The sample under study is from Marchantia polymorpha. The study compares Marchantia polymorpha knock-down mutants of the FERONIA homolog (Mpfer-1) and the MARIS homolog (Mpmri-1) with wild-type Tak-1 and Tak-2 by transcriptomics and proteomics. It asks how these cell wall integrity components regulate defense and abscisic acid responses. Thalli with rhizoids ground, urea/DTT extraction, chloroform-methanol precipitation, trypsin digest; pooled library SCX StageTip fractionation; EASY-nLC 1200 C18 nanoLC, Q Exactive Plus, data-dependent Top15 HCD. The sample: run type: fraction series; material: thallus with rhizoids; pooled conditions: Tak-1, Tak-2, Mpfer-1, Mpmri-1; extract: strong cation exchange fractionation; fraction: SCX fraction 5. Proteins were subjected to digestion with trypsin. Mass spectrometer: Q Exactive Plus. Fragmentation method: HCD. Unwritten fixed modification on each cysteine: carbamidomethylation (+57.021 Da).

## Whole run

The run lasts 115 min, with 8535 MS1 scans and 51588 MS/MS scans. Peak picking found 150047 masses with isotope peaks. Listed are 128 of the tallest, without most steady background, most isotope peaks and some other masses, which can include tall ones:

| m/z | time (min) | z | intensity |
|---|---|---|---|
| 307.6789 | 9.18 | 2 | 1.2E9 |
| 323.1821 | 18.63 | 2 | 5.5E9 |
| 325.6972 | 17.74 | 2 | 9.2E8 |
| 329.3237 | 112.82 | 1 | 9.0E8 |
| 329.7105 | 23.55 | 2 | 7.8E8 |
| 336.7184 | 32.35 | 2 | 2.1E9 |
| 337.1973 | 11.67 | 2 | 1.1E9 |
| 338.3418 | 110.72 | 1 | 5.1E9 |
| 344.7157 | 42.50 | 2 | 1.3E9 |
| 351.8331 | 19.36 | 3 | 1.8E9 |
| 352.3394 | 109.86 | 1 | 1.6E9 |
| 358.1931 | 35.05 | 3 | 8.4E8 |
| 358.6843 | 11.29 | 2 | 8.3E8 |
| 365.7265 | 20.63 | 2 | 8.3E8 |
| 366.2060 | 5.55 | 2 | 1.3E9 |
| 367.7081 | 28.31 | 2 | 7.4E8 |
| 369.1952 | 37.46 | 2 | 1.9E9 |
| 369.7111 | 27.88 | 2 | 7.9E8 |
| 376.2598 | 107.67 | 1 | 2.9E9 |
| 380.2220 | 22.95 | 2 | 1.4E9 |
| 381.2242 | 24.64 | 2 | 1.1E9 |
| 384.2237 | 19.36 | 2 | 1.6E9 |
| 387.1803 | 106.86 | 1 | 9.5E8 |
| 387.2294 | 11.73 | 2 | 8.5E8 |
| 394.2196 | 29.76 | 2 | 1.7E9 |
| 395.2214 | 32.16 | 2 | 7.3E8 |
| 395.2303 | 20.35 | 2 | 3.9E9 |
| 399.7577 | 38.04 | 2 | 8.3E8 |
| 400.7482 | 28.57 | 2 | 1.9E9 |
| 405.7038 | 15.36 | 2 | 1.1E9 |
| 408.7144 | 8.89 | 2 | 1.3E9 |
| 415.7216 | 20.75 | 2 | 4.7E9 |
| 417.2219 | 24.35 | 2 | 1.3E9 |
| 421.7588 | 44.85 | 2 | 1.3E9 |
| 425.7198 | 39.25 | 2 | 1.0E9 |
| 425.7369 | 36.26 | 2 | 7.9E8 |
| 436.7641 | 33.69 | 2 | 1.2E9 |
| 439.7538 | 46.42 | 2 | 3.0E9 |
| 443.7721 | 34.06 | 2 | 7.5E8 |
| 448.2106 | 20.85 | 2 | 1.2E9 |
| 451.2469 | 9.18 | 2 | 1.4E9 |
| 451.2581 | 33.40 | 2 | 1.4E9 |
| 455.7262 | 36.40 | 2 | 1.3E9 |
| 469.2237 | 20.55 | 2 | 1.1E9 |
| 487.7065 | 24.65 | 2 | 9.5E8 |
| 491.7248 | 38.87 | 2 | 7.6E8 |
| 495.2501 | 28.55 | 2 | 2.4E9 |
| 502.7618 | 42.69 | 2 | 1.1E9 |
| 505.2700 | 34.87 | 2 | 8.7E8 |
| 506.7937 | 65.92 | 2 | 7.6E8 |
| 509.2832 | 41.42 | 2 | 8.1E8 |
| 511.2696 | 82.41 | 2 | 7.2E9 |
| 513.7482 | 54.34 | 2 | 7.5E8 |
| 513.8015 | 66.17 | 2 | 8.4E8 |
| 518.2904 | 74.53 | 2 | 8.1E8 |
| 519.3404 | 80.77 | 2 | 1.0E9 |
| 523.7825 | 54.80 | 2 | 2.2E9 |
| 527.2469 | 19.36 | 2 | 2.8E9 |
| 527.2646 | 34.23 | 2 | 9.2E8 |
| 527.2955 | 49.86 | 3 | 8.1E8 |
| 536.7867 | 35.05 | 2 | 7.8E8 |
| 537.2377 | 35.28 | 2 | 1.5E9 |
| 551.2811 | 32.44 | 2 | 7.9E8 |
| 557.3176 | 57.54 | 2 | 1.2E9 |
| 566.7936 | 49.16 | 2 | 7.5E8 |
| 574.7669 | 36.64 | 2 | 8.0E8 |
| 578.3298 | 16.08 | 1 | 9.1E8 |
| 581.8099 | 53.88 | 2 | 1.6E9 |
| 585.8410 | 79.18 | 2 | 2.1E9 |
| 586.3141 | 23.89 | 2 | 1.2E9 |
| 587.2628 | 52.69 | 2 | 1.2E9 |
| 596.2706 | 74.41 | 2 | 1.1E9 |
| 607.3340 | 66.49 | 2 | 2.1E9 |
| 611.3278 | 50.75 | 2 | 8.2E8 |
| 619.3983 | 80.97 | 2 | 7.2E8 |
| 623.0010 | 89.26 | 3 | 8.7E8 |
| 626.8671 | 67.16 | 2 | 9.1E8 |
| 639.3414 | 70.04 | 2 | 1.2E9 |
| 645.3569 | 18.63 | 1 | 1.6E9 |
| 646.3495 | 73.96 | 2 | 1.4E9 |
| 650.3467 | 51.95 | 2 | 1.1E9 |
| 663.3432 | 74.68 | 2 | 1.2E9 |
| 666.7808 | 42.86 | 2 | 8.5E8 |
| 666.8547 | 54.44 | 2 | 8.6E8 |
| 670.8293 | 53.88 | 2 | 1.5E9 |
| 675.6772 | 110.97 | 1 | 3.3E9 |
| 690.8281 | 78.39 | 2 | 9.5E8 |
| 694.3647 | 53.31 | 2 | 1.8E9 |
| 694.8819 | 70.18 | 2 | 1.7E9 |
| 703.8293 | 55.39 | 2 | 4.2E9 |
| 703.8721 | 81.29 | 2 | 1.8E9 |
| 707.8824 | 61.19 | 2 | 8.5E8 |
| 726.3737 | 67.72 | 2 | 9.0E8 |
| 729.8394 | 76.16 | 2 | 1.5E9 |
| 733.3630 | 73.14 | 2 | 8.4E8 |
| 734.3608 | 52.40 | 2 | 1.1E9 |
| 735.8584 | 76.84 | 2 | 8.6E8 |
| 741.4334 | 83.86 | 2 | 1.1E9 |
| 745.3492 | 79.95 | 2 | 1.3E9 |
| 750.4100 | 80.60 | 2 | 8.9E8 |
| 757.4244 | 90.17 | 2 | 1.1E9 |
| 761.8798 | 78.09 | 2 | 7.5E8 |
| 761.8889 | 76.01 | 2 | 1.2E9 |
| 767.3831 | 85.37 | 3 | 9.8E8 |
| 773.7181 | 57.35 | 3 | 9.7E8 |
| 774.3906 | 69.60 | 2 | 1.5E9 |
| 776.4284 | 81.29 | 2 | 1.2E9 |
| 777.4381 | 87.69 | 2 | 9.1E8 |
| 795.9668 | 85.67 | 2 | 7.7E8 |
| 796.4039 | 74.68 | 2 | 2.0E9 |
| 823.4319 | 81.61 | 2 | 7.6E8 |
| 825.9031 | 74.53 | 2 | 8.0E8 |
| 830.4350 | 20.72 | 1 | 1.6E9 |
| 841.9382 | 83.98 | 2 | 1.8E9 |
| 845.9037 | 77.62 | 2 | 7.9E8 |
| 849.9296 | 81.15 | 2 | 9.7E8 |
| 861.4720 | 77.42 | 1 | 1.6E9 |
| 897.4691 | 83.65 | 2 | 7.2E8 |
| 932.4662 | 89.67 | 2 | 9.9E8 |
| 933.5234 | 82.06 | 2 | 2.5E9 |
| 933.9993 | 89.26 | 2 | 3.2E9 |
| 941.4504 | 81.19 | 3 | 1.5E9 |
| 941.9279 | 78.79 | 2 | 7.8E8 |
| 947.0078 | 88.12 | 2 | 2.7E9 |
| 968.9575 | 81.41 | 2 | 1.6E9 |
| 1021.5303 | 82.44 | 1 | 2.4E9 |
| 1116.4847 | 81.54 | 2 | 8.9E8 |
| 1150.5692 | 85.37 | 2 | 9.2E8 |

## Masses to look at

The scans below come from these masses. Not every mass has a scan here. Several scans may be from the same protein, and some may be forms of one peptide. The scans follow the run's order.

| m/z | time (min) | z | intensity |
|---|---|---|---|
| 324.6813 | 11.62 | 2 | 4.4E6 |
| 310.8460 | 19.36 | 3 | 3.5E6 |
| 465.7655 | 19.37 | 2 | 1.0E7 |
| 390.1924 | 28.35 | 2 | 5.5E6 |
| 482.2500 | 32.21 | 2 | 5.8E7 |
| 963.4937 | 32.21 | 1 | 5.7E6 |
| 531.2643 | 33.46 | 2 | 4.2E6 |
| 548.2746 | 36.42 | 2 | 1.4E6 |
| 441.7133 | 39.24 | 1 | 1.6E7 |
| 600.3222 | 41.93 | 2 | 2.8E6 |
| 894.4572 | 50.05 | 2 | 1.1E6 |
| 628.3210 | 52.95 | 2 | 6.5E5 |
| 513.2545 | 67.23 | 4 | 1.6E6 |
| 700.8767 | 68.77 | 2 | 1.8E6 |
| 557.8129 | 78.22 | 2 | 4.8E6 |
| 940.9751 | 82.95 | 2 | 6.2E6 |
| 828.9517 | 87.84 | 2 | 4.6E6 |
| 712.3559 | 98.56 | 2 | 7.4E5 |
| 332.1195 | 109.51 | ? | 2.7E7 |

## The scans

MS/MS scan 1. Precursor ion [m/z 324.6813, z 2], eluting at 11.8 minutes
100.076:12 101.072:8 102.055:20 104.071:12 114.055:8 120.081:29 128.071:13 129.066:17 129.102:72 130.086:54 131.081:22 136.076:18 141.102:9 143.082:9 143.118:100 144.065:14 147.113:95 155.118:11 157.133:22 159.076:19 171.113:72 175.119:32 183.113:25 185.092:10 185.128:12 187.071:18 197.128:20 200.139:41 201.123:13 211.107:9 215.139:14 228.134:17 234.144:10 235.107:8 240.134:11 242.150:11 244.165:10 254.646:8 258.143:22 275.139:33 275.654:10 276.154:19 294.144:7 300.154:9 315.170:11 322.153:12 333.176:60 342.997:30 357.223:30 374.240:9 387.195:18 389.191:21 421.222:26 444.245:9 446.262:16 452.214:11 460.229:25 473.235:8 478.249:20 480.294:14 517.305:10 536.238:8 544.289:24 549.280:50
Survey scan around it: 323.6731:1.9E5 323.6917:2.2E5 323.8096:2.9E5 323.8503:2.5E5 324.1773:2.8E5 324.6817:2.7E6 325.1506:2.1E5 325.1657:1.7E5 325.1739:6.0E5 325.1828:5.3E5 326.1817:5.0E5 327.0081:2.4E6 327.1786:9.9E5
Call: unassigned

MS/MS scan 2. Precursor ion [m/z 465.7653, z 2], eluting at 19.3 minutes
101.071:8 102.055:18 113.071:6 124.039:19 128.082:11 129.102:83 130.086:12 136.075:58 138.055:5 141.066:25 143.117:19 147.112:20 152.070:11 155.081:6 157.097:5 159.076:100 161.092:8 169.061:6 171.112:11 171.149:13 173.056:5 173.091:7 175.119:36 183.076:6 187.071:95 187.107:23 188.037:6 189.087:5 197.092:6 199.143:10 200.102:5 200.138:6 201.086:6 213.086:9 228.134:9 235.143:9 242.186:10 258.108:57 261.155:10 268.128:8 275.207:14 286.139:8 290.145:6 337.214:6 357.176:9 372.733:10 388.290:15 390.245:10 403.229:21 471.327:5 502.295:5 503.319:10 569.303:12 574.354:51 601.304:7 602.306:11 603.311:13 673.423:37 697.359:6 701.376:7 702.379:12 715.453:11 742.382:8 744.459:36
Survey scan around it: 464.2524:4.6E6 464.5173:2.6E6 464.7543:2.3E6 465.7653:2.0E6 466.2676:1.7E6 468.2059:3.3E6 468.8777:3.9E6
Call: DAAVADLKK, 0.99
Source protein: HpcH/HpaI aldolase/citrate lyase domain-containing protein (AXG93_3017s1370, A0A176WJJ7)
Fragment ions:
ion	m/z
a2	159.076
b2	187.071
y1-H2O	129.102
b3	258.108
y5	574.354
y6	673.423
y7	744.459
y1	147.112
internal-AV-CO	143.117
y3	388.290
y2	275.207
y1-NH3	130.086
internal-AV	171.112
y7(2+)	372.733
internal-LK	242.186
y4	503.319
b4	357.176
internal-VAD	286.139
y6(2+)	337.214
b2-H2O	169.061

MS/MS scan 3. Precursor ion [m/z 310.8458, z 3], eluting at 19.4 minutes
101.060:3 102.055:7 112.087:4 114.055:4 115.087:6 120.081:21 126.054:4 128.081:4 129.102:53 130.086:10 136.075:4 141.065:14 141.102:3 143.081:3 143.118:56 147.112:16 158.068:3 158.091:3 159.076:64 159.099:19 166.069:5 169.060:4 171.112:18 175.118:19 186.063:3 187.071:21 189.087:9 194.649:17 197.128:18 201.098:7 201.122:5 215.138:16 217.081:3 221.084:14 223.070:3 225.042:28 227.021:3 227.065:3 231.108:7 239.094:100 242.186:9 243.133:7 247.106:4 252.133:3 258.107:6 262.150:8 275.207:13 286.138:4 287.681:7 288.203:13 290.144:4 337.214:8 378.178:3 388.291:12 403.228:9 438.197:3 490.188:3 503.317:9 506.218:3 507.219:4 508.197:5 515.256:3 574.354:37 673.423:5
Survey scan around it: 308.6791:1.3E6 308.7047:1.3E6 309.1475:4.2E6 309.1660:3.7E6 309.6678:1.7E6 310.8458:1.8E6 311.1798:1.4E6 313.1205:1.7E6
The same neutral mass as scan 2, at another charge and at about the same time. The peaks in common include that scan's b3, y1, y2, y3, y4, y5, y6 and y6(2+).
Call: DAAVADLKK, 0.99
Source protein: HpcH/HpaI aldolase/citrate lyase domain-containing protein (AXG93_3017s1370, A0A176WJJ7)
Fragment ions:
ion	m/z
a2	159.076
y1-H2O	129.102
y5	574.354
b2	187.071
y3(2+)	194.649
y1	147.112
y2	275.207
y3	388.291
y1-NH3	130.086
y4	503.317
y6(2+)	337.214
y5(2+)	287.681
b3	258.107
y6	673.423
internal-VAD	286.138
b2-H2O	169.060

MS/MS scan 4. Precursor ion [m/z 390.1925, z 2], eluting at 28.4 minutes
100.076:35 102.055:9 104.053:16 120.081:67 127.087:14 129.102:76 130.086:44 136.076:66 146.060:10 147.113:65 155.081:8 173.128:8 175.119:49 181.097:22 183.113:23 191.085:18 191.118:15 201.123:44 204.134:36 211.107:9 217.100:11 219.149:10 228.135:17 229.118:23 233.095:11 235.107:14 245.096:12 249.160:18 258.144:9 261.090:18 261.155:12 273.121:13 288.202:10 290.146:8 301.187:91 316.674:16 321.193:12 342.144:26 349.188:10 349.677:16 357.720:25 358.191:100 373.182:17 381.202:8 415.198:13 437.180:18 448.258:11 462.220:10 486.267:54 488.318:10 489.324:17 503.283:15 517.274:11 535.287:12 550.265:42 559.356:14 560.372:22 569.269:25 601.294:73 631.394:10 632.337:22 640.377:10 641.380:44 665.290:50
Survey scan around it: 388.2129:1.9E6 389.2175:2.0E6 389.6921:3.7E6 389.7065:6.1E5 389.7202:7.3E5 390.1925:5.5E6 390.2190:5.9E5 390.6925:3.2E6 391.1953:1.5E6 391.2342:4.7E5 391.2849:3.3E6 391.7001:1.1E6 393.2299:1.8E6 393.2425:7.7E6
Call: M[+15.9949]PSFPGK, 0.99
Source protein: Flavin-containing monooxygenase (MARPO_0122s0026, A0A2R6W9R8)
Fragment ions:
ion	m/z
precursor-CH4SO(2+)	358.191
y3	301.187
y1-H2O	129.102
imm F	120.081
y1	147.113
y1-NH3	130.086
y2	204.134
b6-CH4SO	569.269
y6	632.337
b2-CH4SO	181.097
imm M	104.053
y6(2+)	316.674
b4-CH4SO	415.198
b2	245.096
y5	535.287
a2	217.100
y4	448.258
y5-H2O	517.274

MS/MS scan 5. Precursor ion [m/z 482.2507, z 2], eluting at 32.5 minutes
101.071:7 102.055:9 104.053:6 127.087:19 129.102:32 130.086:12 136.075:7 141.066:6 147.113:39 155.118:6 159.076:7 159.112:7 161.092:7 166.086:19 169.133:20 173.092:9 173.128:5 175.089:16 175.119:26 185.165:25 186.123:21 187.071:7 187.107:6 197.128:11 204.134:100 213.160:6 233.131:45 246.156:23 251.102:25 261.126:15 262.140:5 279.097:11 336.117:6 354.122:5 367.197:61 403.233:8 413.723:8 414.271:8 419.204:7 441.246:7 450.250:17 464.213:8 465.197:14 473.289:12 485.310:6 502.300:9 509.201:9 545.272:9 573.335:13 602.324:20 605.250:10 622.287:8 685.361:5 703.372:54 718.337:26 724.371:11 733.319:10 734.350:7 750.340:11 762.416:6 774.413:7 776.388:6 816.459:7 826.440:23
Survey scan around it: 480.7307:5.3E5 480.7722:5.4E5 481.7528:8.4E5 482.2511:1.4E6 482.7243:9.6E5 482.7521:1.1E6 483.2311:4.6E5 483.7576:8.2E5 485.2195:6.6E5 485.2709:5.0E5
Call: M[+15.9949]LTENLAR, 0.99
Source protein: Flavin-containing monooxygenase (MARPO_0122s0026, A0A2R6W9R8)
Fragment ions:
ion	m/z
y6	703.372
a2	233.131
y1	175.119
b6	718.337
y2	246.156
y5	602.324
precursor-CH4SO(2+)	450.250
b2	261.126
b2-CH4SO	197.128
imm E	102.055
y7	816.459
imm M	104.053
y6-H2O	685.361

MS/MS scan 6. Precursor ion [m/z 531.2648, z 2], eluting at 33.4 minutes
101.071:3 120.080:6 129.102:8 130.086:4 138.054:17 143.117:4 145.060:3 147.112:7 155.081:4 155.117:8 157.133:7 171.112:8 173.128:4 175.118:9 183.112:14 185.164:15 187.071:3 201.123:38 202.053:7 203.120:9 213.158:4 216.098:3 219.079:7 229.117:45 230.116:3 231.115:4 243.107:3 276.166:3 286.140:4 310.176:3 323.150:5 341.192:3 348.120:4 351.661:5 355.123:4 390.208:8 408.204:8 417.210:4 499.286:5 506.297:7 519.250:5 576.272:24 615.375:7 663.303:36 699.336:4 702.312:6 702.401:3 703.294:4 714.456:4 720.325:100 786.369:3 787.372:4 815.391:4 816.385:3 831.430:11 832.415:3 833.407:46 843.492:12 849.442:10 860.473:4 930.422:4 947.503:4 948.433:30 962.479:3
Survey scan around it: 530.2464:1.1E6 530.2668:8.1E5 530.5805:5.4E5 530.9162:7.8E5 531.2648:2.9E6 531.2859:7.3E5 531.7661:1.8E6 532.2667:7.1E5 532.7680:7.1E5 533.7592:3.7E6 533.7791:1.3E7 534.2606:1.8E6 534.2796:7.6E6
Call: LDLGSGENTR, 0.99
Source protein: Glycosyltransferase (AXG93_3415s1090, A0A176WEN8)
Fragment ions:
ion	m/z
y7	720.325
y8	833.407
b2	229.117
a2	201.123
y6	663.303
y9	948.433
y5	576.272
y1	175.118
y3	390.208
internal-LG	171.112
y8-H2O(2+)	408.204
y7-H2O	702.312
y7-H2O(2+)	351.661
y6-H2O(2+)	323.150
y4	519.250
y7-NH3	703.294
internal-DLG	286.140
y8(2+)	417.210
y9-H2O	930.422
internal-LG-CO	143.117
y8-H2O	815.391
y2	276.166
internal-NT	216.098
internal-GE	187.071
internal-GS	145.060
y8-NH3	816.385

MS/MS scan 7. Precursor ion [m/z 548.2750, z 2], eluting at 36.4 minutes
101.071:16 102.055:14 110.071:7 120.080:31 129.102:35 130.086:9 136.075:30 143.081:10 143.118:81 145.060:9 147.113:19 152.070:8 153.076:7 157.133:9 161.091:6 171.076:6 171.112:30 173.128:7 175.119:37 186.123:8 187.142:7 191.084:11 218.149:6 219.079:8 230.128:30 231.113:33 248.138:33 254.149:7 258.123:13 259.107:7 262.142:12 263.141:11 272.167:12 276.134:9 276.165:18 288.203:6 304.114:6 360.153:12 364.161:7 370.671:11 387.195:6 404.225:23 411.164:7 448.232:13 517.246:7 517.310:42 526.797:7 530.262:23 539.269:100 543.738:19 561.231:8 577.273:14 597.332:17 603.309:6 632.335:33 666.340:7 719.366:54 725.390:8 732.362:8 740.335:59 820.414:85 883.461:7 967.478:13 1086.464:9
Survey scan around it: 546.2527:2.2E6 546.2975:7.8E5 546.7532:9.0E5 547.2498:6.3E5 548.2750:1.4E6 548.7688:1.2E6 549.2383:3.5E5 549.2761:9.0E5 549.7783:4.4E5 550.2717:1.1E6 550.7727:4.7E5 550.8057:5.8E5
Call: QFTSDIQTR, 0.99
Source protein: non-specific serine/threonine protein kinase (MARPO_0017s0028, A0A2R6XFQ0)
Fragment ions:
ion	m/z
precursor-H2O(2+)	539.269
y7	820.414
y6	719.366
y4	517.310
y1	175.119
y5	632.335
a2	248.138
imm F	120.080
y3	404.225
y2	276.165
a1	101.071
b2-H2O	258.123
y8	967.478
b3-NH3	360.153
b2	276.134
b5-H2O	561.231
b2-NH3	259.107
internal-TSD	304.114
y3-NH3	387.195

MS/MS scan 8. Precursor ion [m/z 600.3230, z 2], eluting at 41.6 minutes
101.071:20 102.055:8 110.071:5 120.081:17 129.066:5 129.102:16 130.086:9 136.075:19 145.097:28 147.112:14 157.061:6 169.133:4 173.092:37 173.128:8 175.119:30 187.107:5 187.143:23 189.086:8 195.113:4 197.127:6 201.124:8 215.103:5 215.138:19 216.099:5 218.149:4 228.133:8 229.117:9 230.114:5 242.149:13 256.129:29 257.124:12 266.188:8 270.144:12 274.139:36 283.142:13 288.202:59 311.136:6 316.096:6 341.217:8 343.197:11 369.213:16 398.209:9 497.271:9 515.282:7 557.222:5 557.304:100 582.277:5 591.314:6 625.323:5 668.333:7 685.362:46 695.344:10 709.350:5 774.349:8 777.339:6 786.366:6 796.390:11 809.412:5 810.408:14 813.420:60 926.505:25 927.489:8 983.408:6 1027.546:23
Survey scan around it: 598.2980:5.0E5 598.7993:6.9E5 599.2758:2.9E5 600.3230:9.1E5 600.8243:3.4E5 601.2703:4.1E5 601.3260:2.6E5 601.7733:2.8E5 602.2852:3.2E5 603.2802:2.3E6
Call: TATLQQPGDLR, 0.99
Source protein: non-specific serine/threonine protein kinase (MARPO_0017s0028, A0A2R6XFQ0)
Fragment ions:
ion	m/z
y5	557.304
y7	813.420
y2	288.202
y6	685.362
b2	173.092
b3	274.139
y1	175.119
b3-H2O	256.129
a2	145.097
y8	926.505
y9	1027.546
internal-TL-CO	187.143
imm Q	101.071
internal-TL	215.138
b4-H2O	369.213
internal-LQ	242.149
internal-QPG	283.142
internal-QQ	257.124
internal-TLQ	343.197
y7-NH3	796.390
internal-DL	229.117
y7-H2O(2+)	398.209
b5-H2O	497.271
internal-DL-CO	201.124
y6-NH3	668.333
b5	515.282
internal-TL-H2O	197.127
precursor-H2O(2+)	591.314
b6-H2O	625.323

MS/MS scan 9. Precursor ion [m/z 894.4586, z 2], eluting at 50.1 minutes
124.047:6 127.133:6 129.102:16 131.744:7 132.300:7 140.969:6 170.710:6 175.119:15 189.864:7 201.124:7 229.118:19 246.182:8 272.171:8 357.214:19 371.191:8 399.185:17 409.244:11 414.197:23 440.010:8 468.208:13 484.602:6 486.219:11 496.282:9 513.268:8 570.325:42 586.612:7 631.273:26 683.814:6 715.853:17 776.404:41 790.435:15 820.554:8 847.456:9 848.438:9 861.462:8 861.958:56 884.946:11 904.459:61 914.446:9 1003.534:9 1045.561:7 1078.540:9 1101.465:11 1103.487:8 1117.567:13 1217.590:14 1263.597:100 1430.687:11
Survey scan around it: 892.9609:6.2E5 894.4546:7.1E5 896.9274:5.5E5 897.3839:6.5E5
Call: unassigned

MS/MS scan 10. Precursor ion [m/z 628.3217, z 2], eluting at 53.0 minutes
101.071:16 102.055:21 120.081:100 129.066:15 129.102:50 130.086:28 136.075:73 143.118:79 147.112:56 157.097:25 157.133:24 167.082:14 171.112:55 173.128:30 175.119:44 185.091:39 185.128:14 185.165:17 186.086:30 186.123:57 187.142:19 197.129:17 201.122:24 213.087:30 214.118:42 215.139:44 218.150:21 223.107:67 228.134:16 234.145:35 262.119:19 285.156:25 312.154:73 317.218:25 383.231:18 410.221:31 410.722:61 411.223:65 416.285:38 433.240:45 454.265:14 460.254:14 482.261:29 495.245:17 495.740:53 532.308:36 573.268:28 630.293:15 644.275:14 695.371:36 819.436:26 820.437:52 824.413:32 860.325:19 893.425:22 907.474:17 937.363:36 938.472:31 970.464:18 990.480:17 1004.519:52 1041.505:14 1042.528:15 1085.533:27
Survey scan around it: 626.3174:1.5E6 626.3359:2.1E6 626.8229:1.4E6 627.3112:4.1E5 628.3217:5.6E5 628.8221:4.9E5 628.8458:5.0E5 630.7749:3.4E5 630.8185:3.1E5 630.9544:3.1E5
Call: AVFNEYVAQSK, 0.99
Source protein: Acid phosphatase (AXG93_17s1000, A0A176VI57)
Fragment ions:
ion	m/z
imm F	120.081
a2	143.118
imm Y	136.075
y1	147.112
b2	171.112
y1-H2O	129.102
y4	433.240
y6	695.371
y5	532.308
y2	234.145
y7	824.413
y1-NH3	130.086
y9	1085.533
imm E	102.055
imm Q	101.071

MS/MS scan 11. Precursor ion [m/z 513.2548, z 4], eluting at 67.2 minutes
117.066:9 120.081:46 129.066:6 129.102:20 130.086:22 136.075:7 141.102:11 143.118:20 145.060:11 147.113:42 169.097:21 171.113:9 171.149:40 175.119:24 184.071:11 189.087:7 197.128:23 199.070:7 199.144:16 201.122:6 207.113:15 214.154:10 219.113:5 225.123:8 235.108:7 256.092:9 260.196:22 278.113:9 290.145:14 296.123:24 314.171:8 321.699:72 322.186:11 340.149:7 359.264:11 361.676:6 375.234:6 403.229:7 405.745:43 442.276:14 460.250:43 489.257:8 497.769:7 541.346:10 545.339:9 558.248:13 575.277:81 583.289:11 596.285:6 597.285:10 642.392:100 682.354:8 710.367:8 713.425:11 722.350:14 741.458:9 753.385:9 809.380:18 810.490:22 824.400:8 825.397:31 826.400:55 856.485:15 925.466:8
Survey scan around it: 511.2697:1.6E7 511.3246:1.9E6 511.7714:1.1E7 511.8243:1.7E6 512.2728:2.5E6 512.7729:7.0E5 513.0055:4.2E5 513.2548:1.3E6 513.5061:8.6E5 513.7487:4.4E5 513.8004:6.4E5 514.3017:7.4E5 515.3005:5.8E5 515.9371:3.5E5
Call: not identified

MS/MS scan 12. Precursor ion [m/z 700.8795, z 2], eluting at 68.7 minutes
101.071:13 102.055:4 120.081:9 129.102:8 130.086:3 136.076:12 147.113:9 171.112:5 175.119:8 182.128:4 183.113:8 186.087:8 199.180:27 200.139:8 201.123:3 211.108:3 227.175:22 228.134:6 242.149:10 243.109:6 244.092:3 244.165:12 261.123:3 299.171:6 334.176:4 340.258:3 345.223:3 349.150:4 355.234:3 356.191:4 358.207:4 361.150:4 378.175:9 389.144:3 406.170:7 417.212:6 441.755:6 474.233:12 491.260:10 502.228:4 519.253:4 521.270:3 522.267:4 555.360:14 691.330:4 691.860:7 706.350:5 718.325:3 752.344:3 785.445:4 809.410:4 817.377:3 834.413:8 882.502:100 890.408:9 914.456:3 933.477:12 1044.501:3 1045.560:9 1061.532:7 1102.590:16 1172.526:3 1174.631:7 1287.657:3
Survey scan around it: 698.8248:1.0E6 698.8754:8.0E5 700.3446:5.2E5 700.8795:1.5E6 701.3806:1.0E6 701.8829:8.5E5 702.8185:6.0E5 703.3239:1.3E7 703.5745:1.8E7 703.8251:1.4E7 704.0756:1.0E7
Call: IGQGYPTEPIGLR, 0.99
Source protein: Uncharacterized protein (Mp_5g09410, A0AAF6BGK8)
Fragment ions:
ion	m/z
y8	882.502
y10	1102.590
y5	555.360
imm Q	101.071
imm Y	136.076
a5	491.260
y9	1045.560
y1	175.119
internal-GQGY	406.170
y8(2+)	441.755
b3	299.171
internal-GQG	243.109
b2	171.112
internal-QGY	349.150
y7	785.445
b4	356.191
b5	519.253
imm E	102.055
b5-NH3	502.228
y12	1287.657
y3	345.223

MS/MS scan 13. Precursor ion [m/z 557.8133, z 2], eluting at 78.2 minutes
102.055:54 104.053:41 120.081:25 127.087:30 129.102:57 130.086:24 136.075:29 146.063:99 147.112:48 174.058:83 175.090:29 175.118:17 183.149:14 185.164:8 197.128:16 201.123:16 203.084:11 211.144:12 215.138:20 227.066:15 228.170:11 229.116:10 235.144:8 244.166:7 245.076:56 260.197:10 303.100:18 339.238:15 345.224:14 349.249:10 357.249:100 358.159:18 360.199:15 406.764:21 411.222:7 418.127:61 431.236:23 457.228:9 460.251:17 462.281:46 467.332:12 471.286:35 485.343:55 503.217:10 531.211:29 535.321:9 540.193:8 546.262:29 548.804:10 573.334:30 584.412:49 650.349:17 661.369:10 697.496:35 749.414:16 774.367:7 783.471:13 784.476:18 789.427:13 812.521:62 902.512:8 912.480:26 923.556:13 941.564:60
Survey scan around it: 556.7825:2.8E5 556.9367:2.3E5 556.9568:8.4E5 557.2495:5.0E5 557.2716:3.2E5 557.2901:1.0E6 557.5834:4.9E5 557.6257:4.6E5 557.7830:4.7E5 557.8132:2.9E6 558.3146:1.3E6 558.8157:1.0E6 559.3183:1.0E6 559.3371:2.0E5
Call: not identified

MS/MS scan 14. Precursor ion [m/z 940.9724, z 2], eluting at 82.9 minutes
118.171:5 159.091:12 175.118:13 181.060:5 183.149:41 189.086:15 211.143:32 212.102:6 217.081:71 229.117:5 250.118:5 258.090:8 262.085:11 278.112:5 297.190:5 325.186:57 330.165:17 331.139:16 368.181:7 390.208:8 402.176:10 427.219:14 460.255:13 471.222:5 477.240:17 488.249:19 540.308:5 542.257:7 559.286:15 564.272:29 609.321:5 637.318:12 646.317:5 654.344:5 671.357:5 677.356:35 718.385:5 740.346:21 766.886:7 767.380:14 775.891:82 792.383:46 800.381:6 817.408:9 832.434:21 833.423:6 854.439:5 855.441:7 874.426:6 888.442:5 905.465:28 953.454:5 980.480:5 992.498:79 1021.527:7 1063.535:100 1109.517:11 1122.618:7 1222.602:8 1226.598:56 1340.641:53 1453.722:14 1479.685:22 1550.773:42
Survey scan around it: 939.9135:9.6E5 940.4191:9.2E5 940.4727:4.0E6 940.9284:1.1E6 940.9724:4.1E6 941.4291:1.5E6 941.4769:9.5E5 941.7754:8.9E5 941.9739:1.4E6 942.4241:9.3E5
Call: SELPLNYASLDLSSSQR selected as M+1, 0.99
Source protein: Isochorismatase-like domain-containing protein (AXG93_638s1050, A0A176W514)
Fragment ions:
ion	m/z
y10	1063.535
y14(2+)	775.891
y9	992.498
b2	217.081
internal-PLN	325.186
y11	1226.598
y12	1340.641
y7	792.383
y14	1550.773
internal-LP-CO	183.149
y6	677.356
internal-LP	211.143
y5	564.272
y8	905.465
y15(2+)	832.434
internal-PLNY	488.249
b3	330.165
y4	477.240
internal-PLNYA	559.286
a2	189.086
y14-NH3(2+)	767.380
y13	1453.722
b4	427.219
y1	175.118
b6-NH3	637.318
b7	817.408
y3	390.208
y14-H2O(2+)	766.886
b7-NH3	800.381
internal-NY-CO	250.118
b6	654.344
internal-LD	229.117
b8	888.442
internal-PLNYAS	646.317
internal-NY	278.112

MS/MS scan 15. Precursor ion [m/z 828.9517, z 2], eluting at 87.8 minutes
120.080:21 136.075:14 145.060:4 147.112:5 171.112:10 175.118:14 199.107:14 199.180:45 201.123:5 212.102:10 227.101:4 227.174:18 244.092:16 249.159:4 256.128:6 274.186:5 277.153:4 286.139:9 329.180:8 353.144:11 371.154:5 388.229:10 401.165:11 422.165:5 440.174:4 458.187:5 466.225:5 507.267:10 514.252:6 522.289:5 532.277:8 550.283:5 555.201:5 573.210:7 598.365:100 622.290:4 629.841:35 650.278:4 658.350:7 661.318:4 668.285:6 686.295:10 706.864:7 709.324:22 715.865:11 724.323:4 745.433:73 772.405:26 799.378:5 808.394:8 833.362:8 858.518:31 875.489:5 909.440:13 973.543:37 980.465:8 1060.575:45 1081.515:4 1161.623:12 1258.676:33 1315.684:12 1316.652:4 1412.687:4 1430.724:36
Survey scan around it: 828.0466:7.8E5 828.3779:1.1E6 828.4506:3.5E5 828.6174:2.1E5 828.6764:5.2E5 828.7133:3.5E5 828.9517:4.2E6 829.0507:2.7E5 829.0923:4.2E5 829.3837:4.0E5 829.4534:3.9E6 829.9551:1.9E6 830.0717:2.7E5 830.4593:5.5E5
Call: LLN[+0.9840]GPTSDIFPINVR, 0.99
Source protein: Uncharacterized protein (MARPO_0108s0018, A0A2R6WCU2)
Fragment ions:
ion	m/z
y5	598.365
y6	745.433
a2	199.180
y9	1060.575
y8	973.543
y13	1430.724
y11(2+)	629.841
y11	1258.676
y7	858.518
y14(2+)	772.405
imm F	120.080
b2	227.174
internal-PT	199.107
y1	175.118
y10	1161.623
y12	1315.684
internal-PTSD	401.165
y13(2+)	715.865
internal-PT-CO	171.112
y3	388.229
internal-LN[+0.9840]G	286.139
y12(2+)	658.350
y13-H2O(2+)	706.864
internal-PTSDI	514.252
internal-GPT	256.128
internal-N[+0.9840]GPT	371.154
y2	274.186
b8	799.378
internal-PTSDIF	661.318

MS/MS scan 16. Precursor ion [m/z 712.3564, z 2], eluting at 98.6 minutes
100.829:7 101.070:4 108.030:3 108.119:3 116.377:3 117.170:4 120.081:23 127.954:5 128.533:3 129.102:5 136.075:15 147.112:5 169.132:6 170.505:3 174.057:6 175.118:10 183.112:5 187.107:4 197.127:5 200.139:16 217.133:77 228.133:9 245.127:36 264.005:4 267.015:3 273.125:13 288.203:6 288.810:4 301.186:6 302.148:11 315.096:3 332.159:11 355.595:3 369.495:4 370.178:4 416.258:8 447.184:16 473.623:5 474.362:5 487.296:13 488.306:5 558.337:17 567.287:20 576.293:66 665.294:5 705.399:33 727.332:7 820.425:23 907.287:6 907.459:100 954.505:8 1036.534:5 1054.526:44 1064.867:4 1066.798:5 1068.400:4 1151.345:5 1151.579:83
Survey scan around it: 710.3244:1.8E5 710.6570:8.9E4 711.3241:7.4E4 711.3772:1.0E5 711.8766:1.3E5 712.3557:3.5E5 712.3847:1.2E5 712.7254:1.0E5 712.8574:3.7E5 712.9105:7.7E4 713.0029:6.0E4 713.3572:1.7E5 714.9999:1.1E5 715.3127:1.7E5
Call: [+42.0106]-MVPFSDFAAQLR, 0.99
Source protein: Isochorismatase-like domain-containing protein (AXG93_638s1050, A0A176W514)
Fragment ions:
ion	m/z
y8	907.459
y10	1151.579
y10(2+)	576.293
y9	1054.526
a2	245.127
y6	705.399
imm F	120.081
y7	820.425
y10-H2O(2+)	567.287
y5	558.337
internal-PFSD	447.184
b2	273.125
y4	487.296
internal-PFS	332.159
y1	175.118
y3	416.258
b1	174.057
y2	288.203
internal-VP-CO	169.132
internal-PFSDFA	665.294
internal-VP	197.127
b3	370.178
imm Q	101.070

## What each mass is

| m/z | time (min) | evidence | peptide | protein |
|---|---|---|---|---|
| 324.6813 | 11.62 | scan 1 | unknown | - |
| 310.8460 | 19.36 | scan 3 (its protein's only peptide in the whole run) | DAAVADLKK | HpcH/HpaI aldolase/citrate lyase domain-containing protein (A0A176WJJ7) (rests on one peptide) |
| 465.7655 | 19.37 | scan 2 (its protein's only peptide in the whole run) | DAAVADLKK | HpcH/HpaI aldolase/citrate lyase domain-containing protein (A0A176WJJ7) (rests on one peptide) |
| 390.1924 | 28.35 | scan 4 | M[+15.9949]PSFPGK | Flavin-containing monooxygenase (A0A2R6W9R8) |
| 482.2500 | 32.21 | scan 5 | M[+15.9949]LTENLAR | Flavin-containing monooxygenase (A0A2R6W9R8) |
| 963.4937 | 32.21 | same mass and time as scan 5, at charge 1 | M[+15.9949]LTENLAR | Flavin-containing monooxygenase (A0A2R6W9R8) |
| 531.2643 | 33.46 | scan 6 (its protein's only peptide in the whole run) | LDLGSGENTR | Glycosyltransferase (A0A176WEN8) (rests on one peptide) |
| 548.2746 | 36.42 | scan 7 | QFTSDIQTR | non-specific serine/threonine protein kinase (A0A2R6XFQ0) |
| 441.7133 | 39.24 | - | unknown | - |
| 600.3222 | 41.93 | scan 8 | TATLQQPGDLR | non-specific serine/threonine protein kinase (A0A2R6XFQ0) |
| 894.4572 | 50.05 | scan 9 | unknown | - |
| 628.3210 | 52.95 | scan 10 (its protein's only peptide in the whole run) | AVFNEYVAQSK | Acid phosphatase (A0A176VI57) (rests on one peptide) |
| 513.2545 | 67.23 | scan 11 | unknown | - |
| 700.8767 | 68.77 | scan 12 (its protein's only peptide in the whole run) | IGQGYPTEPIGLR | Uncharacterized protein (A0AAF6BGK8) (rests on one peptide) |
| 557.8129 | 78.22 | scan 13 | unknown | - |
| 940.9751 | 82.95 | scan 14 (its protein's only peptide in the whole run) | SELPLNYASLDLSSSQR selected as M+1 | Isochorismatase-like domain-containing protein (A0A176W514) (rests on one peptide) |
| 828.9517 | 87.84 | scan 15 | LLN[+0.9840]GPTSDIFPINVR | Uncharacterized protein (A0A2R6WCU2) |
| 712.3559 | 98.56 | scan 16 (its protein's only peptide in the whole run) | [+42.0106]-MVPFSDFAAQLR | Isochorismatase-like domain-containing protein (A0A176W514) (rests on one peptide) |
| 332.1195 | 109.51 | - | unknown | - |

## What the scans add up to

- Scans 4 and 5: 2 peptides of Flavin-containing monooxygenase (MARPO_0122s0026, A0A2R6W9R8). These scans cover residues 64-71 and 309-315 of its 622 residues.
- Scans 7 and 8: 2 peptides of non-specific serine/threonine protein kinase (MARPO_0017s0028, A0A2R6XFQ0). These scans cover residues 351-361 and 381-389 of its 592 residues.
- Scans 14 and 16: 2 peptides of Isochorismatase-like domain-containing protein (AXG93_638s1050, A0A176W514). These scans cover residues 1-29 of its 409 residues.